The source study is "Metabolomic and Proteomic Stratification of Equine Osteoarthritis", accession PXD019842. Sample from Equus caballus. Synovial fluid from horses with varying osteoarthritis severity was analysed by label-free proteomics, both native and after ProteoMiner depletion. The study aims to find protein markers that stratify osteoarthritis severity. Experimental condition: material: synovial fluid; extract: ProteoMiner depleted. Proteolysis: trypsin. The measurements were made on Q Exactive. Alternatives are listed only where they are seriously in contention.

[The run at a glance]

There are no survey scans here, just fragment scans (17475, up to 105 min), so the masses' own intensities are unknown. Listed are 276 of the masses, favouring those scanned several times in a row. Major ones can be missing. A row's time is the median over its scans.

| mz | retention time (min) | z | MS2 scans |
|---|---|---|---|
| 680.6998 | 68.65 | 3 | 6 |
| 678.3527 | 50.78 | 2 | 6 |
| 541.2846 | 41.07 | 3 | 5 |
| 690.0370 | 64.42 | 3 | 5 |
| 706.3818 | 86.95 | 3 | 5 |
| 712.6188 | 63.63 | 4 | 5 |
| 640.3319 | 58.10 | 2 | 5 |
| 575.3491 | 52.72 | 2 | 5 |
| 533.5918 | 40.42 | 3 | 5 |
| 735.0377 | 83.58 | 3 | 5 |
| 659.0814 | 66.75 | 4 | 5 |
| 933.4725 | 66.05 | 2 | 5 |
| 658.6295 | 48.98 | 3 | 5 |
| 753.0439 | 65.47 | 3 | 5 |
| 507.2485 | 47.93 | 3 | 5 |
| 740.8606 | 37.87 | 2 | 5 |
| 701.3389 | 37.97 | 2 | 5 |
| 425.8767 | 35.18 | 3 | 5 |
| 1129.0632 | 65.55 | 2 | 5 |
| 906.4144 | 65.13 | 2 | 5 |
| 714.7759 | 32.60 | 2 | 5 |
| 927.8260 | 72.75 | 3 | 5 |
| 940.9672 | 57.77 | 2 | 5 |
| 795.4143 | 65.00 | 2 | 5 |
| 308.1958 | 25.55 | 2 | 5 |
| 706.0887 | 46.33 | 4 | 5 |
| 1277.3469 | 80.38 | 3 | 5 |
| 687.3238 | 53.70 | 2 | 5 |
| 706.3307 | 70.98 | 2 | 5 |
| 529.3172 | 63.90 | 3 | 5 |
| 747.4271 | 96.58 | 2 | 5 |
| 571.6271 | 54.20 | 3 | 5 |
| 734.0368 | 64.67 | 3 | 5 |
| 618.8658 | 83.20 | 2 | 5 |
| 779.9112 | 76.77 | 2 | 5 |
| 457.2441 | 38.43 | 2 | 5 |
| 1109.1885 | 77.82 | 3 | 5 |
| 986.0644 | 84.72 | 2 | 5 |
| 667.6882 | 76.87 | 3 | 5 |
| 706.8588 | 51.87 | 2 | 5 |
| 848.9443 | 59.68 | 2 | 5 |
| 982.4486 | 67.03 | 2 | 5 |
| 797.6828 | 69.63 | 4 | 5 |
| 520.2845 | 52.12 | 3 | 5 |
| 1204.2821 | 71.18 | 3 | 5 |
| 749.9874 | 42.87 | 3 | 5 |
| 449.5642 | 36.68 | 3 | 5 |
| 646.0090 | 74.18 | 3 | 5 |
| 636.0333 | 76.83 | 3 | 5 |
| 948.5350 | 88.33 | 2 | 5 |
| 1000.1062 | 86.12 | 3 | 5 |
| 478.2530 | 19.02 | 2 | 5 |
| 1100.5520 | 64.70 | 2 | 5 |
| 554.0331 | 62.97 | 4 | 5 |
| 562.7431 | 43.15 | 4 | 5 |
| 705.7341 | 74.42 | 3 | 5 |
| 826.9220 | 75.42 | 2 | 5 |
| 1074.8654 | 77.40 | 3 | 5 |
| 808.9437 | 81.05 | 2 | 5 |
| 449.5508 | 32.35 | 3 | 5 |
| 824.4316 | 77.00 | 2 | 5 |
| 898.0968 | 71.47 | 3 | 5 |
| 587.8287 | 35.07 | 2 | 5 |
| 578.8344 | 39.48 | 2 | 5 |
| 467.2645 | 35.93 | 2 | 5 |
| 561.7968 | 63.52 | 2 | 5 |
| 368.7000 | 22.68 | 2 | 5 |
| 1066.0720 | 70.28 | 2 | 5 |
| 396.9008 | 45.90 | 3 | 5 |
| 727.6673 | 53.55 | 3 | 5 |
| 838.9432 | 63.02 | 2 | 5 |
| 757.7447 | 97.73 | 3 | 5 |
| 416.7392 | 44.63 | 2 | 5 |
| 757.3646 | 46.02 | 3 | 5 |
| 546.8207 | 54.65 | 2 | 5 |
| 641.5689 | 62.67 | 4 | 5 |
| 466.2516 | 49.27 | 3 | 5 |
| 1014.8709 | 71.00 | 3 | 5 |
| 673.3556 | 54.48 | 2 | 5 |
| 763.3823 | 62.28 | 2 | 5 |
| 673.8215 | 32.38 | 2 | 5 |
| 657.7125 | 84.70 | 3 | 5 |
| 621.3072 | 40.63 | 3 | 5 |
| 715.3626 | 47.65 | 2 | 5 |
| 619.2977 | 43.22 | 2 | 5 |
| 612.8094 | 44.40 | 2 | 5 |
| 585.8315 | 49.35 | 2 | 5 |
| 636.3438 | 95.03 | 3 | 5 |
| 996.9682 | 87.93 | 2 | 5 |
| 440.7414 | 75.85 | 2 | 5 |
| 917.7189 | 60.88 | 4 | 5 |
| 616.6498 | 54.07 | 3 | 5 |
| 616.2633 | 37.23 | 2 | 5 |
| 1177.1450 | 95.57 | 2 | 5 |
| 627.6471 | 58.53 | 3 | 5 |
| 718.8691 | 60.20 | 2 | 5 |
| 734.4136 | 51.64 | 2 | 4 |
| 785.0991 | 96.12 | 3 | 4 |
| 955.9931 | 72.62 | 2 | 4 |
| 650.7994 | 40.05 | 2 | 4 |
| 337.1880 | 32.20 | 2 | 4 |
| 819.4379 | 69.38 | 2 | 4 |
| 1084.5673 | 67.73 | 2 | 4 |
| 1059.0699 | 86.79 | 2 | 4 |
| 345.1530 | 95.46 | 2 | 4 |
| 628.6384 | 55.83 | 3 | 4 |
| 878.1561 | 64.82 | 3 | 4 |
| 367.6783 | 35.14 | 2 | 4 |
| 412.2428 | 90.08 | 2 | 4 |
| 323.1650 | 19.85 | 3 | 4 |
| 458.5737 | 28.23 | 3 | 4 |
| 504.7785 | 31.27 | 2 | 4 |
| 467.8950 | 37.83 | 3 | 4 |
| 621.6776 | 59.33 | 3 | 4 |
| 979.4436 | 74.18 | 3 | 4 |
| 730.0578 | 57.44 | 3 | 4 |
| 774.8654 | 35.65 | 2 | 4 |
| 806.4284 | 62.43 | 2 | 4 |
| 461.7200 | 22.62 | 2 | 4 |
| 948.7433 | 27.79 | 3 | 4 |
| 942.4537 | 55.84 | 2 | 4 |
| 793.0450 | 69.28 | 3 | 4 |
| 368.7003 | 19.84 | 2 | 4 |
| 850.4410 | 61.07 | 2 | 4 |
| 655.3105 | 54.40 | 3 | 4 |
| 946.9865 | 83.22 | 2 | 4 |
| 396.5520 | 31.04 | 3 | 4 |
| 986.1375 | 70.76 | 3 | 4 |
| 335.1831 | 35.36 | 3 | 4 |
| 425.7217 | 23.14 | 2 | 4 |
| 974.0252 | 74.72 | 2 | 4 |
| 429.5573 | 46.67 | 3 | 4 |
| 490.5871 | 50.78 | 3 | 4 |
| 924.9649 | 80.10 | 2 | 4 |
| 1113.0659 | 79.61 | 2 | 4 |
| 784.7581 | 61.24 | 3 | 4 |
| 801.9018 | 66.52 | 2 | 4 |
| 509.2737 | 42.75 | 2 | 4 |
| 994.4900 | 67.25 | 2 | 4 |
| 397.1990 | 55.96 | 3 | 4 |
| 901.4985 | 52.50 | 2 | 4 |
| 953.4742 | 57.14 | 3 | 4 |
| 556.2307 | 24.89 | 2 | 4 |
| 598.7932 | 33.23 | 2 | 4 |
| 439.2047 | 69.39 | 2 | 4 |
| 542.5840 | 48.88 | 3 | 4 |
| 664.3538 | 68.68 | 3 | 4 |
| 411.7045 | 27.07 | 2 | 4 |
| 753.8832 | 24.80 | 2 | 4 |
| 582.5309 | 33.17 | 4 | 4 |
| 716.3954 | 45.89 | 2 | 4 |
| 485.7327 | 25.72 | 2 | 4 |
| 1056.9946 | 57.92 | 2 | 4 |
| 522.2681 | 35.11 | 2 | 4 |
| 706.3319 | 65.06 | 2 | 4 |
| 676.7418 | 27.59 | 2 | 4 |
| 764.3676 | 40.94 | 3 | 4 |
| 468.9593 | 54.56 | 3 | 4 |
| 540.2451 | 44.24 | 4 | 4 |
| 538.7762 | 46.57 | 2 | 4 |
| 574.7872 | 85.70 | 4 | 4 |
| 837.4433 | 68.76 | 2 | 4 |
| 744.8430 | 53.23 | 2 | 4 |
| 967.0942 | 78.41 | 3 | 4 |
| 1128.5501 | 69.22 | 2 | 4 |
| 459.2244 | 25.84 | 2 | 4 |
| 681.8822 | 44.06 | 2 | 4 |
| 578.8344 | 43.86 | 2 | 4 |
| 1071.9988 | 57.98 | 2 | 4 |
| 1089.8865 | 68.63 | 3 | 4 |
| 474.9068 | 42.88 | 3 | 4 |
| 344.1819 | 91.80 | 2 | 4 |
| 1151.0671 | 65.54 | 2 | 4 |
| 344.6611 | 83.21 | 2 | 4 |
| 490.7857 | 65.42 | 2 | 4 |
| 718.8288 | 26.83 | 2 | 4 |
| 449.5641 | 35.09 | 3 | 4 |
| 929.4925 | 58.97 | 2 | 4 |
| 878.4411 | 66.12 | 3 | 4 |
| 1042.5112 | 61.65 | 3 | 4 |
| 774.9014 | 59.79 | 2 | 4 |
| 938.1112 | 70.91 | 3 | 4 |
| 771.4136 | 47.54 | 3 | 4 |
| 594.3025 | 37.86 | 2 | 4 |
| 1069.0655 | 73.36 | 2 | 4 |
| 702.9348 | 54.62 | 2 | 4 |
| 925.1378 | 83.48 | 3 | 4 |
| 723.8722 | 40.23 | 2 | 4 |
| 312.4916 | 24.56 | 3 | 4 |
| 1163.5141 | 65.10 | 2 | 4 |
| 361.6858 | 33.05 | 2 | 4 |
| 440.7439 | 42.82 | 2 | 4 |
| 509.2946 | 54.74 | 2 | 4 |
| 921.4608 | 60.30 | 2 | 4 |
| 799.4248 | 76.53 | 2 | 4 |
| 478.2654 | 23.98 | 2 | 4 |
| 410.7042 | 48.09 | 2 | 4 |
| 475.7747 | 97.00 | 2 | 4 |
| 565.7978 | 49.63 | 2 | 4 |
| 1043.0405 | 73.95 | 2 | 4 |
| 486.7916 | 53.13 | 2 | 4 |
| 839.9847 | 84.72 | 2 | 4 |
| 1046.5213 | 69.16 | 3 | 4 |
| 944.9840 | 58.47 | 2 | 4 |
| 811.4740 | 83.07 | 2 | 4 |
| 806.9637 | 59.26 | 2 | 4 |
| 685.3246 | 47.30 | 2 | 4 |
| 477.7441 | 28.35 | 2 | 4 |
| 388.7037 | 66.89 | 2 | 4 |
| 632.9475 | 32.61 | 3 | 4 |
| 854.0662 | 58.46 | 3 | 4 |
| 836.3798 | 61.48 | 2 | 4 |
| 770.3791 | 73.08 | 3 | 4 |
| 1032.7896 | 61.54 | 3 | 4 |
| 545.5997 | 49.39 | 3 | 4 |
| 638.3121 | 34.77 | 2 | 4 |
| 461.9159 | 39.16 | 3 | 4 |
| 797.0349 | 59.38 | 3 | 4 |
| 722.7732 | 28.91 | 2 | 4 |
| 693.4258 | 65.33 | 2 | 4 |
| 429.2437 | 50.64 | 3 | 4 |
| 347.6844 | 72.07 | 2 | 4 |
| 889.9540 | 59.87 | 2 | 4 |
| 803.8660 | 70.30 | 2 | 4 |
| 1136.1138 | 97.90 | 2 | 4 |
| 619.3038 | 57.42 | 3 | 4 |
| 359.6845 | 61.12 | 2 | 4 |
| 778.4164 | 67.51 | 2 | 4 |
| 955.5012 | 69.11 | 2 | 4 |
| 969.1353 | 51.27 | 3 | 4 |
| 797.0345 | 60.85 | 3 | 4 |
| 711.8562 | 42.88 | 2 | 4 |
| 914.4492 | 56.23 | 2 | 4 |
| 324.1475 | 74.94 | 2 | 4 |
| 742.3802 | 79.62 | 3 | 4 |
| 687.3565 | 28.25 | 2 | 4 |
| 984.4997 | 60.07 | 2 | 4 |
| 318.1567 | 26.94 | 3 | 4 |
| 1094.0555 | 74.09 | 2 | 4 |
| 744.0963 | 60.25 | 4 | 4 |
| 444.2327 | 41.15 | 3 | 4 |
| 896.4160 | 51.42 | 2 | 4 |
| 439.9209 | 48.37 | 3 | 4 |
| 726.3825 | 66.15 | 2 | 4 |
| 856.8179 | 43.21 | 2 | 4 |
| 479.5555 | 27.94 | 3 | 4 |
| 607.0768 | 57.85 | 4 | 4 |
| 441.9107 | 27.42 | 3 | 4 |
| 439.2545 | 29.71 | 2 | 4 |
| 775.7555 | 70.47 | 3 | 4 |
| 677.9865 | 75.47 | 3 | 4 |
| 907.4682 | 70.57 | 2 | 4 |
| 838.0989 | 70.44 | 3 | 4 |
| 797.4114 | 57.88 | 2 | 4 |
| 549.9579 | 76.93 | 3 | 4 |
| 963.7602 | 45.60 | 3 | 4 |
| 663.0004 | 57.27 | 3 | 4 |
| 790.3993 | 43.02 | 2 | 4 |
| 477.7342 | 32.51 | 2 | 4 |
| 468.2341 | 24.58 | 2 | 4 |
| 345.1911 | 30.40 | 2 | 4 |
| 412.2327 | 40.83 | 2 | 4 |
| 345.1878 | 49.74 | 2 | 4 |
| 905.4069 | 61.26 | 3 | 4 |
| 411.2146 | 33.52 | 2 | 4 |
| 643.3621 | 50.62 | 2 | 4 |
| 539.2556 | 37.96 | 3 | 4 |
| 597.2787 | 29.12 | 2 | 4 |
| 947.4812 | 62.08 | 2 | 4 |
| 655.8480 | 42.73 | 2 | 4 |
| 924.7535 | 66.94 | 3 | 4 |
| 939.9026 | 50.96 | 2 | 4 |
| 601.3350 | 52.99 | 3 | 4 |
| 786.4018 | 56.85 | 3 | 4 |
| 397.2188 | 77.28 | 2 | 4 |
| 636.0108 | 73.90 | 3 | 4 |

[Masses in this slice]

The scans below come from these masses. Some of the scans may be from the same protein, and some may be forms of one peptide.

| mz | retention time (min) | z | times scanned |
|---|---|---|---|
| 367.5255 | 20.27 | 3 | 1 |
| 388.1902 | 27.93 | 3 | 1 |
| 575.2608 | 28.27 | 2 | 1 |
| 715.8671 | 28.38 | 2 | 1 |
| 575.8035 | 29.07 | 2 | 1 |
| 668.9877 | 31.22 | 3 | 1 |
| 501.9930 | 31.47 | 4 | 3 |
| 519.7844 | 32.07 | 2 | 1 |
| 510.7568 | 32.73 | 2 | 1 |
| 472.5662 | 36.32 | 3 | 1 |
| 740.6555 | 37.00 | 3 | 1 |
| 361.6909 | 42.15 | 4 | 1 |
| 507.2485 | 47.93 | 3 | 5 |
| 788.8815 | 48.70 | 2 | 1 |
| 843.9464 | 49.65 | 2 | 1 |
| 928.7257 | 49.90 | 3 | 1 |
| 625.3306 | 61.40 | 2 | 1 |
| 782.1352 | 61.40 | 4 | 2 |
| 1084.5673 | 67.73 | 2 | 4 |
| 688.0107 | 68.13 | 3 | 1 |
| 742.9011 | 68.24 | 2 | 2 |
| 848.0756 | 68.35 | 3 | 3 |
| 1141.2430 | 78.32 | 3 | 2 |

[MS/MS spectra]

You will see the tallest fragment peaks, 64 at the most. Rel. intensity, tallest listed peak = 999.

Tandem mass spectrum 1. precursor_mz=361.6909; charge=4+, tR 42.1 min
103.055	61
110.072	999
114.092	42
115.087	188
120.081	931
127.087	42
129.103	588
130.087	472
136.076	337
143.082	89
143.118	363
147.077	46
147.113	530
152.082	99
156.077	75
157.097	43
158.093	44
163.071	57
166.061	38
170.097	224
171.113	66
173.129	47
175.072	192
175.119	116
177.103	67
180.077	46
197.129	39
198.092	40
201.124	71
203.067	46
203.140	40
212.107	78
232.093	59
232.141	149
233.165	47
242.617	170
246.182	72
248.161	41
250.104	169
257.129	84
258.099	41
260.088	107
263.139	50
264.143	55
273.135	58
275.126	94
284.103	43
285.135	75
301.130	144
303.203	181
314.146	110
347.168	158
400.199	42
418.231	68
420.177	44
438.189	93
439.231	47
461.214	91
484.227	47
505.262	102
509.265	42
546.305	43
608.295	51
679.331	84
Proposed sequence: AAVYHHFISDGVK (99%)
From: a variant or close relative of Complement C3 (C3, A0A9L0RG95)
Peak identities: 110.07 -> imm(H), 120.08 -> imm(F), 129.10 -> y1-18, 147.11 -> y1, 130.09 -> y1-17, 143.12 -> internal-AV-28, 136.08 -> imm(Y), 175.07 -> internal-SD-28, 115.09 -> a2, 303.20 -> y3, 301.13 -> internal-YH, 260.09 -> internal-SDG, 505.26 -> y5, 275.13 -> internal-HH, 438.19 -> internal-YHH, 143.08 -> b2, 679.33 -> b6, 285.14 -> internal-HF, 246.18 -> y2, 201.12 -> internal-IS, 418.23 -> y4, 171.11 -> internal-AV, 273.14 -> internal-YH-28, 263.14 -> internal-VY, 173.13 -> internal-IS-28, 203.07 -> internal-SD, 157.10 -> internal-GV, 400.20 -> internal-VYH

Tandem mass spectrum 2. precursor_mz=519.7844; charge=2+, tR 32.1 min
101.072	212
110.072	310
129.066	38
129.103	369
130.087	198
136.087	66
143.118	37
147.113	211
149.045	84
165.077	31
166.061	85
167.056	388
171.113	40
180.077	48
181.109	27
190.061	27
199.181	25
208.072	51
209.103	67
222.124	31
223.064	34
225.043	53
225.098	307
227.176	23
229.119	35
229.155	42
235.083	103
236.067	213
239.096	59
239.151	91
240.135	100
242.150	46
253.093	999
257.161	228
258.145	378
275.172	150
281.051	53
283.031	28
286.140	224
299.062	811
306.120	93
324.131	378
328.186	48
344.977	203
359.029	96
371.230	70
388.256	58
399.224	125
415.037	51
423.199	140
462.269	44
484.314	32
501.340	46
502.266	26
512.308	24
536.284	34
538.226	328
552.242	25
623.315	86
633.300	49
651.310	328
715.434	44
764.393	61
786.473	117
Proposed sequence: DHAVDLIQK (99%)
From: C4a anaphylatoxin (LOC100059239, A0A9L0R7H5)
Peak identities: 253.09 -> b2, 258.15 -> y2-17, 324.13 -> b3, 129.10 -> y1-18, 538.23 -> b5, 651.31 -> b6, 110.07 -> imm(H), 225.10 -> a2, 257.16 -> y2-18, 286.14 -> internal-AVD, 101.07 -> imm(Q), 147.11 -> y1, 130.09 -> y1-17, 275.17 -> y2, 423.20 -> b4, 399.22 -> internal-AVDL, 786.47 -> y7, 235.08 -> b2-18, 306.12 -> b3-18, 623.32 -> a6, 371.23 -> y3-17, 209.10 -> internal-HA, 764.39 -> b7, 388.26 -> y3, 633.30 -> b6-18, 328.19 -> internal-VDL, 242.15 -> internal-IQ, 501.34 -> y4, 462.27 -> y8^2+, 715.43 -> y6, 171.11 -> internal-AV, 143.12 -> internal-AV-28, 229.12 -> internal-DL, 484.31 -> y4-17, 181.11 -> internal-HA-28, 199.18 -> internal-LI-28, 227.18 -> internal-LI

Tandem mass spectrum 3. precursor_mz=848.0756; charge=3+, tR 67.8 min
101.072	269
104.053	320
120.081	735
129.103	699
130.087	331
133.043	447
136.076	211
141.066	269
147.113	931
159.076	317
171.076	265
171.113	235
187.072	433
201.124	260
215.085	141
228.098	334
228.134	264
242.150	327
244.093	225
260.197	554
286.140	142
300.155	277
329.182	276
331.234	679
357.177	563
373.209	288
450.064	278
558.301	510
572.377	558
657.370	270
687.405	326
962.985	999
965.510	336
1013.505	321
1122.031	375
Proposed sequence: ADIGC(cam)TPGSGRDYAGVFMDAGLALK (90%)
From: Complement C3 (C3, A0A9L0RG95)
Peak identities: 962.99 -> y19^2+, 147.11 -> y1, 120.08 -> imm(F), 129.10 -> y1-18, 331.23 -> y3, 357.18 -> b4, 572.38 -> y6, 260.20 -> y2, 133.04 -> imm(C(cam)), 187.07 -> b2, 1122.03 -> y22^2+, 965.51 -> y9, 130.09 -> y1-17, 242.15 -> internal-AGL, 687.41 -> y7, 1013.51 -> y20^2+, 104.05 -> imm(M), 159.08 -> a2, 300.16 -> b3, 329.18 -> a4, 228.13 -> internal-AGV, 171.11 -> internal-IG, 244.09 -> internal-DAG, 136.08 -> imm(Y), 286.14 -> internal-DIG

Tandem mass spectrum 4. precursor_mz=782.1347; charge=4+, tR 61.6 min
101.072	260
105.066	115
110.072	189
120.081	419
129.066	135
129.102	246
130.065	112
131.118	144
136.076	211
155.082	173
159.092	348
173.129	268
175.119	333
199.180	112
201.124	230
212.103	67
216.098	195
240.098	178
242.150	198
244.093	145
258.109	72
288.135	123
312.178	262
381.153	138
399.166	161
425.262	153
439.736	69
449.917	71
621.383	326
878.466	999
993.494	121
Proposed sequence: LQETATWLLSQQQADGSFQDPC(cam)PVIHR (90%)
From: C4a anaphylatoxin (LOC100059239, A0A9L0R7H5)
Peak identities: 878.47 -> y7, 120.08 -> imm(F), 159.09 -> imm(W), 175.12 -> y1, 621.38 -> y5, 173.13 -> internal-LS-28, 312.18 -> y2, 101.07 -> imm(Q), 201.12 -> internal-LS, 242.15 -> b2, 216.10 -> internal-SQ, 110.07 -> imm(H), 240.10 -> internal-QE-18, 425.26 -> y3, 244.09 -> internal-QD, 288.14 -> internal-TW, 993.49 -> y8, 258.11 -> internal-QE, 439.74 -> y7^2+

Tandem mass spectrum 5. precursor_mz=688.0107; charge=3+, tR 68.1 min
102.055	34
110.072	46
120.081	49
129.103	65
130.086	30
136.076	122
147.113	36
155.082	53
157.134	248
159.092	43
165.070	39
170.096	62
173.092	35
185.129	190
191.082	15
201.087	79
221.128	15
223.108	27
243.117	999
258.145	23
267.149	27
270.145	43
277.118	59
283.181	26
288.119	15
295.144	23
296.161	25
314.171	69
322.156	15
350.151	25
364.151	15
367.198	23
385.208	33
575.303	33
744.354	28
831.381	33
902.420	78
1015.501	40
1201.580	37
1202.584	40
Proposed sequence: ALEALAEYWIASHTTEEK (99%)
From: C4a anaphylatoxin (LOC100059239, A0A9L0R7H5)
Peak identities: 157.13 -> a2, 185.13 -> b2, 136.08 -> imm(Y), 902.42 -> y8, 314.17 -> b3, 129.10 -> y1-18, 110.07 -> imm(H), 159.09 -> imm(W), 1015.50 -> y9, 1202.58 -> y10 isotope, 1201.58 -> y10, 147.11 -> y1, 102.06 -> imm(E), 831.38 -> y7, 385.21 -> b4, 130.09 -> y1-17, 744.35 -> y6, 296.16 -> b3-18, 258.15 -> y2-18, 367.20 -> b4-18, 295.14 -> y5-18^2+, 364.15 -> internal-AEY

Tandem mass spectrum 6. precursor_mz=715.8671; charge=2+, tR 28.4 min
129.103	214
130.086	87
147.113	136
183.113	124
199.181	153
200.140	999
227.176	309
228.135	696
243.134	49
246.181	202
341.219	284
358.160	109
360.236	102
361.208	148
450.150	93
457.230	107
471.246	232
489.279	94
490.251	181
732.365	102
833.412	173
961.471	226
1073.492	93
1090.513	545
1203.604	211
Proposed sequence: NLIEQTNEE(cam)RK (55%) / other (45%)
From: Clusterin (CLU, Q29482), if the peptide is right
Peak identities: 200.14 -> a2, 228.14 -> b2, 1090.51 -> y8, 227.18 -> internal-LI, 341.22 -> b3, 961.47 -> y7, 129.10 -> y1-18, 1203.60 -> y9, 833.41 -> y6, 199.18 -> internal-LI-28, 147.11 -> y1, 732.37 -> y5, 489.28 -> y3, 1073.49 -> y8-17, 130.09 -> y1-17, 243.13 -> internal-IE

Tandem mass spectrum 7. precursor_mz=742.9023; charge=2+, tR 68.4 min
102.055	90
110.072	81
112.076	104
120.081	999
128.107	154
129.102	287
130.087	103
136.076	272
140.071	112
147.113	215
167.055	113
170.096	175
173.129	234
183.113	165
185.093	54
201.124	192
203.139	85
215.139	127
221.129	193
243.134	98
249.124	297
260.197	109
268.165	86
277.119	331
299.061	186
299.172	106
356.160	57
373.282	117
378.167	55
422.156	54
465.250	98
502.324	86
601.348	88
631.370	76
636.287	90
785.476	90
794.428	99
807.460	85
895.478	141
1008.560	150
Proposed sequence: VTFELTYEELLK (99%)
From: Inter-alpha-trypsin inhibitor heavy chain H3 (ITIH3, F7AE68)
Peak identities: 120.08 -> imm(F), 277.12 -> internal-FE, 249.12 -> internal-TF, 129.10 -> y1-18, 136.08 -> imm(Y), 173.13 -> a2, 147.11 -> y1, 221.13 -> internal-TF-28, 201.12 -> b2, 183.11 -> b2-18, 1008.56 -> y8, 895.48 -> y7, 215.14 -> internal-LT, 373.28 -> y3, 260.20 -> y2, 130.09 -> y1-17, 794.43 -> y6, 243.13 -> internal-EL, 102.06 -> imm(E), 502.32 -> y4, 631.37 -> y5, 378.17 -> internal-TFE, 422.16 -> internal-YEE

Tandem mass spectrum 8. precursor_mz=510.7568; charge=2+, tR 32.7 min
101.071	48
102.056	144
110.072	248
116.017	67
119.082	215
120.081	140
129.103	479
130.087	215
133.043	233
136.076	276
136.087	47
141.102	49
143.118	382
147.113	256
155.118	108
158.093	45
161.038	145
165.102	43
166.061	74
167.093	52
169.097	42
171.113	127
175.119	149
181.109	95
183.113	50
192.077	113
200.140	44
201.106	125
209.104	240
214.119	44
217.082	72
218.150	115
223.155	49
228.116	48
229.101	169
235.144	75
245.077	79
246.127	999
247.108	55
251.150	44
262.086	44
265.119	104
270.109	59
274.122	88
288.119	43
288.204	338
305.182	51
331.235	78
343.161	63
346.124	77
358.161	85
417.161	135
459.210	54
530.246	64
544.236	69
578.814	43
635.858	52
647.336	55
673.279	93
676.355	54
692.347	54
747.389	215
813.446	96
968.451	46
Proposed sequence: C(cam)IATDELAK (99%)
From: Complement factor H (CFH, F7E3H8)
Peak identities: 246.13 -> a2, 129.10 -> y1-18, 147.11 -> y1, 133.04 -> a1, 747.39 -> y7, 130.09 -> y1-17, 102.06 -> imm(E), 417.16 -> internal-ATDE, 218.15 -> y2, 274.12 -> b2, 358.16 -> internal-DEL, 331.24 -> y3, 346.12 -> internal-TDE, 270.11 -> internal-ATD-18, 676.36 -> y6, 459.21 -> internal-TDEL, 200.14 -> y2-18, 288.12 -> internal-ATD

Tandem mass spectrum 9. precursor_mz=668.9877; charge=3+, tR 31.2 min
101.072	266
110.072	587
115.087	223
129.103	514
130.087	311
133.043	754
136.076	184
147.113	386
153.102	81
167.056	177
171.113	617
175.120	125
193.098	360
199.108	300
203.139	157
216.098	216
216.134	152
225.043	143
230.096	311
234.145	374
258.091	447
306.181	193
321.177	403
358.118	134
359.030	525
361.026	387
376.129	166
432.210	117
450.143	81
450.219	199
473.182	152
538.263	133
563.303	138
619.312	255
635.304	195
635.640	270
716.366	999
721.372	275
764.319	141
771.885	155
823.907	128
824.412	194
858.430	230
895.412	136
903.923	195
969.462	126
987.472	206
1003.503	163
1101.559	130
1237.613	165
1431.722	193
Proposed sequence: TPC(cam)SQPPHIEHGTIESSK (99%)
From: Complement factor H (CFH, F7E3H8)
Peak identities: 716.37 -> y13^2+, 133.04 -> imm(C(cam)), 171.11 -> a2, 110.07 -> imm(H), 129.10 -> y1-18, 258.09 -> internal-PC(cam), 321.18 -> y3, 147.11 -> y1, 234.15 -> y2, 230.10 -> internal-PC(cam)-28, 130.09 -> y1-17, 199.11 -> b2, 721.37 -> y7, 635.64 -> y17^3+ isotope, 101.07 -> imm(Q), 619.31 -> y11^2+, 858.43 -> y8, 216.10 -> internal-SQ, 987.47 -> y9, 450.22 -> y4, 635.30 -> y17^3+, 903.92 -> y16^2+, 824.41 -> y15^2+ isotope, 1431.72 -> y13, 376.13 -> internal-C(cam)SQ, 1237.61 -> y11, 771.89 -> y14-17^2+, 473.18 -> internal-PC(cam)SQ, 216.13 -> y2-18, 563.30 -> y5, 895.41 -> y16-17^2+, 358.12 -> internal-C(cam)SQ-18, 823.91 -> y15^2+, 969.46 -> y9-18, 432.21 -> y4-18

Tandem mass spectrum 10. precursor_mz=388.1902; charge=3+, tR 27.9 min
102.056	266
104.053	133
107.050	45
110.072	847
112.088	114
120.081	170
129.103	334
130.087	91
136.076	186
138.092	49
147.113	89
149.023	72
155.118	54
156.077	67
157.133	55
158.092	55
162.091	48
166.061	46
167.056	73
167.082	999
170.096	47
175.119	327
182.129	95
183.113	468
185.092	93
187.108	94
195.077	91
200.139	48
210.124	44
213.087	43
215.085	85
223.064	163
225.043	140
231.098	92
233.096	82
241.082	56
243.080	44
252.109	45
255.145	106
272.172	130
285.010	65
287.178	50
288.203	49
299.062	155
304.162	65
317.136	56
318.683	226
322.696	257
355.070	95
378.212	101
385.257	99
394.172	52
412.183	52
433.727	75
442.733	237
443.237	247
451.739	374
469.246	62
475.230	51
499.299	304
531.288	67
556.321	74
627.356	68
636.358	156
Proposed sequence: EMEEALRER (99%)
From: Inter-alpha-trypsin inhibitor heavy chain H3 (ITIH3, F7AE68)
Peak identities: 451.74 -> y7^2+, 175.12 -> y1, 102.06 -> a1, 322.70 -> y5^2+, 443.24 -> y3-17, 442.73 -> y7-18^2+, 104.05 -> imm(M), 112.09 -> imm(R-17), 378.21 -> y6-18^2+, 233.10 -> a2, 556.32 -> y4-17, 627.36 -> y5-17, 304.16 -> y2, 158.09 -> y1-17, 287.18 -> y4^2+, 243.08 -> b2-18

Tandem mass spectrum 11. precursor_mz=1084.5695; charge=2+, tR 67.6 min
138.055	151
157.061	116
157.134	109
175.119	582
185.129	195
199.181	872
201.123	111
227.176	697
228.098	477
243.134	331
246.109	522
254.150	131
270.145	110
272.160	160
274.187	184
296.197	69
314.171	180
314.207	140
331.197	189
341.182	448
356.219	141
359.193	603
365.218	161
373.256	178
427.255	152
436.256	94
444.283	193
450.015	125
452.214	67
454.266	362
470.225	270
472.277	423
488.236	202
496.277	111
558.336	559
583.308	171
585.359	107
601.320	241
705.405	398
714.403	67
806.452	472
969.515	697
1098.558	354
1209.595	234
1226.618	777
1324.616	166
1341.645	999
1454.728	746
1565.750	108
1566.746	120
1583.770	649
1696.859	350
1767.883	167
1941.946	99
Proposed sequence: LISSALELDQEYTFGQVVR (99%)
From: Complement factor H (CFH, F7E3H8)
Peak identities: 1341.65 -> y11, 199.18 -> a2, 1226.62 -> y10, 1454.73 -> y12, 227.18 -> b2, 969.52 -> y8, 1583.77 -> y13, 359.19 -> internal-ISSA, 175.12 -> y1, 558.34 -> y5, 246.11 -> internal-SSA, 228.10 -> internal-SSA-18, 806.45 -> y7, 472.28 -> b5, 705.41 -> y6, 454.27 -> b5-18, 1098.56 -> y9, 1696.86 -> y14, 243.13 -> internal-LE, 1209.60 -> y10-17, 185.13 -> internal-AL, 444.28 -> a5, 274.19 -> y2, 314.17 -> internal-ALE, 373.26 -> y3, 1767.88 -> y15, 1324.62 -> y11-17, 272.16 -> internal-SAL, 427.26 -> internal-ALEL, 356.22 -> internal-LEL, 314.21 -> b3, 254.15 -> internal-SAL-18, 1566.75 -> y13-17, 201.12 -> internal-IS, 157.13 -> internal-AL-28, 1565.75 -> y13-18, 585.36 -> b6, 1941.95 -> y17, 296.20 -> b3-18, 714.40 -> b7

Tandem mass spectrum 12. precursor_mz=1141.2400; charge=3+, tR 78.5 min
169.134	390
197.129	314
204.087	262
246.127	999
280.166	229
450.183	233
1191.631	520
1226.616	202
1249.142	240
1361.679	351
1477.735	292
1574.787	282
Proposed sequence: C(cam)LPVTEPEN(deam)GRLISSALELDQEYTFGQVVR (40%) / C(cam)LPVTEPENGRLISSALELDQEYTFGQ(deam)VVR (10%) / other (50%)
From: Complement factor H (CFH, F7E3H8), if the peptide is right
Peak identities (first sequence): 246.13 -> a2, 169.13 -> internal-PV-28, 1361.68 -> y24^2+, 197.13 -> internal-PV, 1574.79 -> b28^2+, 1226.62 -> y10

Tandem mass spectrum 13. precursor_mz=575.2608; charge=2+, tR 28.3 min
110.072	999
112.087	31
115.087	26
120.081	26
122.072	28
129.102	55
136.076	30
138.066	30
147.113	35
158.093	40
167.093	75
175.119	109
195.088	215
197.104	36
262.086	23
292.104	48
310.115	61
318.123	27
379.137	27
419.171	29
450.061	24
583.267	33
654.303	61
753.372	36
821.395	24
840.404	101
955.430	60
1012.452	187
Proposed sequence: HGDSVAFTC(cam)R (99%)
From: a variant or close relative of Complement factor H (CFH, F7E3H8)
Peak identities: 110.07 -> imm(H), 195.09 -> b2, 1012.45 -> y9, 175.12 -> y1, 840.40 -> y7, 167.09 -> a2, 310.12 -> b3, 654.30 -> y5, 955.43 -> y8, 292.10 -> b3-18, 158.09 -> y1-17, 753.37 -> y6, 583.27 -> y4, 112.09 -> imm(R-17), 419.17 -> y3-17, 318.12 -> y2-17, 379.14 -> b4-18, 120.08 -> imm(F), 262.09 -> internal-TC(cam)

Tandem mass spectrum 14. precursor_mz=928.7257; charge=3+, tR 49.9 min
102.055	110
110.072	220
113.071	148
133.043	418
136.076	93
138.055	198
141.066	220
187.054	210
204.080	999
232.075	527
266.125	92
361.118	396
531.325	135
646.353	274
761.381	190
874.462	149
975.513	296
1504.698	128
Proposed sequence: C(cam)AEESC(cam)FMHQADDEVTLDDRLDK (90%)
From: a variant or close relative of Complement C3 (C3, A0A9L0RG95)
Peak identities: 204.08 -> a2, 232.08 -> b2, 133.04 -> a1, 361.12 -> b3, 975.51 -> y8, 646.35 -> y5, 110.07 -> imm(H), 761.38 -> y6, 874.46 -> y7, 531.33 -> y4, 102.06 -> imm(E), 266.13 -> internal-HQ

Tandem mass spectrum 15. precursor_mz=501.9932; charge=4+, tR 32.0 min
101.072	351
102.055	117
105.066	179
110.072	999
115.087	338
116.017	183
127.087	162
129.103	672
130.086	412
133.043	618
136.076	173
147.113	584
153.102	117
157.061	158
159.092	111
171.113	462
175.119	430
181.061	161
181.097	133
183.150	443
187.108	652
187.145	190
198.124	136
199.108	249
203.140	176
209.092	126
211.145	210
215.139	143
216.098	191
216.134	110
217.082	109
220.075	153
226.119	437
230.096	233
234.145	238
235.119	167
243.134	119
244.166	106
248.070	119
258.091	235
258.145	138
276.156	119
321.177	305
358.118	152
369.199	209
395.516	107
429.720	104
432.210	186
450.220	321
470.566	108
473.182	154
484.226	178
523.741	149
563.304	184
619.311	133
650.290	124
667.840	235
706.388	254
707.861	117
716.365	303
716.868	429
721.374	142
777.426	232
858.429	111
The same neutral mass as scan 9, at another charge. The peaks in common include that scan's y2, y3, y4, y5, y7, y8, y11^2+ and y13^2+.
Proposed sequence: TPC(cam)SQPPHIEHGTIESSK (99%)
From: Complement factor H (CFH, F7E3H8)
Peak identities: 110.07 -> imm(H), 129.10 -> y1-18, 133.04 -> imm(C(cam)), 147.11 -> y1, 171.11 -> a2, 716.87 -> y13^2+ isotope, 130.09 -> y1-17, 101.07 -> imm(Q), 450.22 -> y4, 321.18 -> y3, 716.37 -> y13^2+, 199.11 -> b2, 234.15 -> y2, 667.84 -> y12^2+, 432.21 -> y4-18, 563.30 -> y5, 473.18 -> internal-PC(cam)SQ, 721.37 -> y7, 619.31 -> y11^2+, 181.10 -> b2-18, 102.06 -> imm(E), 858.43 -> y8, 216.13 -> y2-18, 429.72 -> y8^2+

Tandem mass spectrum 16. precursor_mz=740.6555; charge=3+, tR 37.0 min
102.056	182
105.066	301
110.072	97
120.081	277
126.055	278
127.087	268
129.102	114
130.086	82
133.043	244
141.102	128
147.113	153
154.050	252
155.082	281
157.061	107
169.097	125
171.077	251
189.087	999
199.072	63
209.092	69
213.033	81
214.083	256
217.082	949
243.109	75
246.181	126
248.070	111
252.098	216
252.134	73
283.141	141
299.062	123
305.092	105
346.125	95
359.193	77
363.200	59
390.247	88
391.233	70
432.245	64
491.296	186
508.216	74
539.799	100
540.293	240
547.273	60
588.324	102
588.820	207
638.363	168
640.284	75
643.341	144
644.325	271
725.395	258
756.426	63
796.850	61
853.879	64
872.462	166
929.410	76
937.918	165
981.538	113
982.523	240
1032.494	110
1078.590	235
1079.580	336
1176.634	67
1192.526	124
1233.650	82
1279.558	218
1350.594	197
Proposed sequence: SEEPANNQASC(cam)C(cam)FSFTSRK (99%)
From: C-C motif chemokine (F6RLX6)
Peak identities: 189.09 -> a2, 217.08 -> b2, 120.08 -> imm(F), 725.40 -> y6, 133.04 -> imm(C(cam)), 1279.56 -> y10, 1350.59 -> y11, 491.30 -> y4, 102.06 -> imm(E), 638.36 -> y5, 872.46 -> y7, 937.92 -> y16^2+, 147.11 -> y1, 283.14 -> internal-PAN, 141.10 -> internal-PA-28, 169.10 -> internal-PA, 1192.53 -> y9, 129.10 -> y1-18, 248.07 -> internal-SC(cam), 1032.49 -> y8, 346.13 -> b3, 390.25 -> y3, 130.09 -> y1-17, 929.41 -> y16-17^2+, 243.11 -> internal-NQ, 640.28 -> y10^2+, 853.88 -> y14^2+, 199.07 -> b2-18, 796.85 -> y13^2+, 363.20 -> y6^2+

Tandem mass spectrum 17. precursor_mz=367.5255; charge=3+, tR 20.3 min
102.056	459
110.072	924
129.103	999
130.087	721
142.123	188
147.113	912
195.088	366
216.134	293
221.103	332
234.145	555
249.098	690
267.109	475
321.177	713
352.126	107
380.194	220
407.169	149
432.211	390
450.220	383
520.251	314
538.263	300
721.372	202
Relative to scan 9, the neutral mass is about 904.39 Da lighter. Shared peaks include scan 9's y1, y2, y3, y4 and y7.
Proposed sequence: IEHGTIESSK (99%)
From: Complement factor H (CFH, F7E3H8)
Peak identities: 129.10 -> y1-18, 110.07 -> imm(H), 147.11 -> y1, 130.09 -> y1-17, 321.18 -> y3, 249.10 -> internal-EH-18, 234.15 -> y2, 267.11 -> internal-EH, 102.06 -> imm(E), 432.21 -> y4-18, 450.22 -> y4, 195.09 -> internal-HG, 520.25 -> b5-18, 538.26 -> b5, 216.13 -> y2-18, 380.19 -> b3, 721.37 -> y7

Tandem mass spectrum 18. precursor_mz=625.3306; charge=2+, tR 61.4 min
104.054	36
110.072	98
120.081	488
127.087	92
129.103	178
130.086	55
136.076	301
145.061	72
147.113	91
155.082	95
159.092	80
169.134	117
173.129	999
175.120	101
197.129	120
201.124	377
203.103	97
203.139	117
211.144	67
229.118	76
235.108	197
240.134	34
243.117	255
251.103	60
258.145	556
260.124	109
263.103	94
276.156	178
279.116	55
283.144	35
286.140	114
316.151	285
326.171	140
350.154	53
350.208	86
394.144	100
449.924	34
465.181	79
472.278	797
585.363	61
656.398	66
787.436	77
Proposed sequence: SLDFMAIPVEK (99%)
From: Alpha-2-macroglobulin (A2M, F6QAD8)
Peak identities: 173.13 -> a2, 472.28 -> y4, 258.15 -> y2-18, 120.08 -> imm(F), 201.12 -> b2, 316.15 -> b3, 235.11 -> internal-DF-28, 276.16 -> y2, 129.10 -> y1-18, 326.17 -> internal-PVE, 197.13 -> internal-PV, 169.13 -> internal-PV-28, 394.14 -> internal-DFM, 263.10 -> internal-DF, 147.11 -> y1, 465.18 -> internal-DFMA, 787.44 -> y7, 229.12 -> internal-LD, 211.14 -> internal-IP, 656.40 -> y6, 585.36 -> y5, 130.09 -> y1-17, 279.12 -> internal-FM, 350.15 -> internal-FMA, 104.05 -> imm(M)

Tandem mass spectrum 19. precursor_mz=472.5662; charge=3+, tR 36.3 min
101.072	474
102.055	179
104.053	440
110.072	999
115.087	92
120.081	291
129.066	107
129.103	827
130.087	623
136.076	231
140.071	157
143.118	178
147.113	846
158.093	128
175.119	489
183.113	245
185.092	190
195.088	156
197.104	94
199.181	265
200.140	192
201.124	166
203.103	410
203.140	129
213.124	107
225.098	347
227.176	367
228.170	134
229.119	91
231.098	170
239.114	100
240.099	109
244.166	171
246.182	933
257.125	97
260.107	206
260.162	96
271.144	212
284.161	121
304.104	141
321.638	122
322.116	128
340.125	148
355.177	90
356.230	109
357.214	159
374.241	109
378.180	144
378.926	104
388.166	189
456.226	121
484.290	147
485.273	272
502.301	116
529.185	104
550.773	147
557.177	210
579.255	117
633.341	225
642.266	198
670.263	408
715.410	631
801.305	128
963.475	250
Proposed sequence: LDSHGC(cam)IMQQVK (99%)
From: Alpha-2-macroglobulin (A2M, F6QAD8)
Peak identities: 110.07 -> imm(H), 246.18 -> y2, 147.11 -> y1, 129.10 -> y1-18, 130.09 -> y1-17, 101.07 -> imm(Q), 104.05 -> imm(M), 670.26 -> b6, 485.27 -> y4-17, 963.48 -> y8, 633.34 -> y5, 642.27 -> a6, 388.17 -> internal-MQQ, 201.12 -> a2, 357.21 -> y3-17, 340.13 -> internal-DSH, 484.29 -> y4-18, 550.77 -> y9^2+, 228.17 -> y2-18, 322.12 -> internal-DSH-18, 502.30 -> y4, 356.23 -> y3-18, 374.24 -> y3, 229.12 -> b2

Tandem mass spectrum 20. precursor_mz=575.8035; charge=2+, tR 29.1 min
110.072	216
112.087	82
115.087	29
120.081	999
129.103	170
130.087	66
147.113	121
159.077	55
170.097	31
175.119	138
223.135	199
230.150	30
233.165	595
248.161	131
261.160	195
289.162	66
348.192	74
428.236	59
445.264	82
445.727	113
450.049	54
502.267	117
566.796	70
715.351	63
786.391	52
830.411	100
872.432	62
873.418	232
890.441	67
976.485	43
Proposed sequence: FLSAATDRNR (99%)
From: Complement C3 (C3, A0A9L0RG95)
Peak identities: 120.08 -> imm(F), 233.17 -> a2, 873.42 -> y8-17, 261.16 -> b2, 175.12 -> y1, 502.27 -> y9^2+, 445.73 -> y8^2+, 112.09 -> imm(R-17), 445.26 -> y3, 348.19 -> b3, 566.80 -> p-18^2+, 890.44 -> y8, 289.16 -> y2, 715.35 -> y6-17, 872.43 -> y8-18, 428.24 -> y3-17, 159.08 -> internal-SA, 786.39 -> y7-17, 976.49 -> b9

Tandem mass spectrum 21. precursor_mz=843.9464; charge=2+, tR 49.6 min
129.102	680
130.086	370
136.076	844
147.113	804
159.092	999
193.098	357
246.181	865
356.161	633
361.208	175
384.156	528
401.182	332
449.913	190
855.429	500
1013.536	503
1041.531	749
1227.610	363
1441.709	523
Proposed sequence: GQREVVADSVWVDVK (90%)
From: Complement C3 (C3, A0A9L0RG95)
Peak identities: 159.09 -> imm(W), 246.18 -> y2, 147.11 -> y1, 1041.53 -> b10, 129.10 -> y1-18, 1441.71 -> b13, 1013.54 -> a10, 855.43 -> b8, 130.09 -> y1-17, 1227.61 -> b11, 401.18 -> internal-WVD, 361.21 -> y3

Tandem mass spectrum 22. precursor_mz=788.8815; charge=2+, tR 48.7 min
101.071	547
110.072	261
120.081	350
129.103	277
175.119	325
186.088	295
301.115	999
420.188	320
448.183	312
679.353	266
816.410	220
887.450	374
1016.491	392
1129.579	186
Proposed sequence: (cam)-AGDFLEAHYNNLR (70%) / other (30%)
From: Complement C3 (C3, A0A9L0RG95), if the peptide is right
Peak identities: 301.12 -> b3, 101.07 -> a1, 1016.49 -> y8, 887.45 -> y7, 120.08 -> imm(F), 175.12 -> y1, 420.19 -> a4, 448.18 -> b4, 186.09 -> b2, 679.35 -> y5, 110.07 -> imm(H), 816.41 -> y6, 1129.58 -> y9

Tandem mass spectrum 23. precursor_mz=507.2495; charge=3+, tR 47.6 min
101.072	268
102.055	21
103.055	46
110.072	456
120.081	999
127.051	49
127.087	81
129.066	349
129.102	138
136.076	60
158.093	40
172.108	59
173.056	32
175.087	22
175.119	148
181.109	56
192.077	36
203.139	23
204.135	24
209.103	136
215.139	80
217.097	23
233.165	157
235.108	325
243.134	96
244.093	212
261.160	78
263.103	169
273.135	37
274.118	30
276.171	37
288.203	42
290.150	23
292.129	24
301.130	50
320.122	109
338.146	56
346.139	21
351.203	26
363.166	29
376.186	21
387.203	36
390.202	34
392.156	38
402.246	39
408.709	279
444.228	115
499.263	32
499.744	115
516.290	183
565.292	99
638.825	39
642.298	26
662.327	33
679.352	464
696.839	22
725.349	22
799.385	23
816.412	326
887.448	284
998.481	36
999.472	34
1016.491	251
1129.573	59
Proposed sequence: AGDFLEAHYNNLR (99%)
From: Complement C3 (C3, A0A9L0RG95)
Peak identities: 120.08 -> imm(F), 679.35 -> y5, 110.07 -> imm(H), 129.07 -> b2, 816.41 -> y6, 235.11 -> internal-DF-28, 887.45 -> y7, 408.71 -> y6^2+, 101.07 -> a2, 1016.49 -> y8, 244.09 -> b3, 516.29 -> y4, 263.10 -> internal-DF, 233.17 -> internal-FL-28, 175.12 -> y1, 209.10 -> internal-AH, 499.74 -> y8-18^2+, 444.23 -> y7^2+, 320.12 -> internal-GDF, 565.29 -> y9^2+, 243.13 -> internal-LE, 215.14 -> internal-LE-28, 261.16 -> internal-FL, 136.08 -> imm(Y), 1129.57 -> y9, 338.15 -> internal-EAH, 181.11 -> internal-AH-28, 301.13 -> internal-HY, 288.20 -> y2, 158.09 -> y1-17, 402.25 -> y3, 638.83 -> y10^2+, 392.16 -> internal-YNN, 273.14 -> internal-HY-28, 998.48 -> y8-18, 999.47 -> y8-17, 390.20 -> internal-FLE, 662.33 -> y5-17, 173.06 -> internal-GD, 499.26 -> y4-17, 799.39 -> y6-17, 376.19 -> internal-DFL, 102.06 -> imm(E)

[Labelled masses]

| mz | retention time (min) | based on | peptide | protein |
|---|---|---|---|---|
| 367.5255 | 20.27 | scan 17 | IEHGTIESSK | CFH |
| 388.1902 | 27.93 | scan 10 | EMEEALRER | ITIH3 |
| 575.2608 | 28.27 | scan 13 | HGDSVAFTC(cam)R | a variant or close relative of CFH |
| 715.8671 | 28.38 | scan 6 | NLIEQTNEE(cam)RK (uncertain) | CLU, if the peptide is right |
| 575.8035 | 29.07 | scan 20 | FLSAATDRNR | Complement C3 (A0A9L0RG95) |
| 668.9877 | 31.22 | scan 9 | TPC(cam)SQPPHIEHGTIESSK | CFH |
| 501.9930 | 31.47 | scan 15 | TPC(cam)SQPPHIEHGTIESSK | CFH |
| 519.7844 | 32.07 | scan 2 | DHAVDLIQK | C4a anaphylatoxin (A0A9L0R7H5) |
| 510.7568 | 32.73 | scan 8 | C(cam)IATDELAK | CFH |
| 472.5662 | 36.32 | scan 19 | LDSHGC(cam)IMQQVK | A2M |
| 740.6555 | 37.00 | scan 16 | SEEPANNQASC(cam)C(cam)FSFTSRK | C-C motif chemokine (F6RLX6) |
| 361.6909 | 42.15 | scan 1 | AAVYHHFISDGVK | a variant or close relative of Complement C3 (A0A9L0RG95) |
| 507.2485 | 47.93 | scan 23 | AGDFLEAHYNNLR | Complement C3 (A0A9L0RG95) |
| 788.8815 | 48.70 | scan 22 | (cam)-AGDFLEAHYNNLR (uncertain) | Complement C3 (A0A9L0RG95), if the peptide is right |
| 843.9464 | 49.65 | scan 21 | GQREVVADSVWVDVK | Complement C3 (A0A9L0RG95) |
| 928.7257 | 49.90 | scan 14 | C(cam)AEESC(cam)FMHQADDEVTLDDRLDK | a variant or close relative of Complement C3 (A0A9L0RG95) |
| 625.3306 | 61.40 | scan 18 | SLDFMAIPVEK | A2M |
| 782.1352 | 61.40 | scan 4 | LQETATWLLSQQQADGSFQDPC(cam)PVIHR | C4a anaphylatoxin (A0A9L0R7H5) |
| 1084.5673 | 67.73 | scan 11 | LISSALELDQEYTFGQVVR | CFH |
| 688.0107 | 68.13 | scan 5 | ALEALAEYWIASHTTEEK | C4a anaphylatoxin (A0A9L0R7H5) |
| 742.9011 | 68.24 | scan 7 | VTFELTYEELLK | ITIH3 |
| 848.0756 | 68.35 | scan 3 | ADIGC(cam)TPGSGRDYAGVFMDAGLALK | Complement C3 (A0A9L0RG95) |
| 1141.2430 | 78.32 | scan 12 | C(cam)LPVTEPEN(deam)GRLISSALELDQEYTFGQVVR (only a guess) | CFH, if the peptide is right |

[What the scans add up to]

- Scans 1, 3, 14, 20, 21 and 23: 6 peptides of Complement C3 (C3, A0A9L0RG95) or of its close relatives. Scan 22 may belong here too.
- Scans 2, 4 and 5: 3 peptides of C4a anaphylatoxin (LOC100059239, A0A9L0R7H5). These scans cover residues 1043-1051, 1100-1126 and 1308-1325 of its 1744 residues.
- Scans 7 and 10: 2 peptides of Inter-alpha-trypsin inhibitor heavy chain H3 (ITIH3, F7AE68). These scans cover residues 143-154 and 531-539 of its 884 residues.
- Scans 8, 9, 11, 13, 15 and 17: 5 peptides of Complement factor H (CFH, F7E3H8) or of its close relatives. Scan 12 may belong here too.
- Scans 18 and 19: 2 peptides of Alpha-2-macroglobulin (A2M, F6QAD8). These scans cover residues 294-305 and 826-836 of its 1467 residues.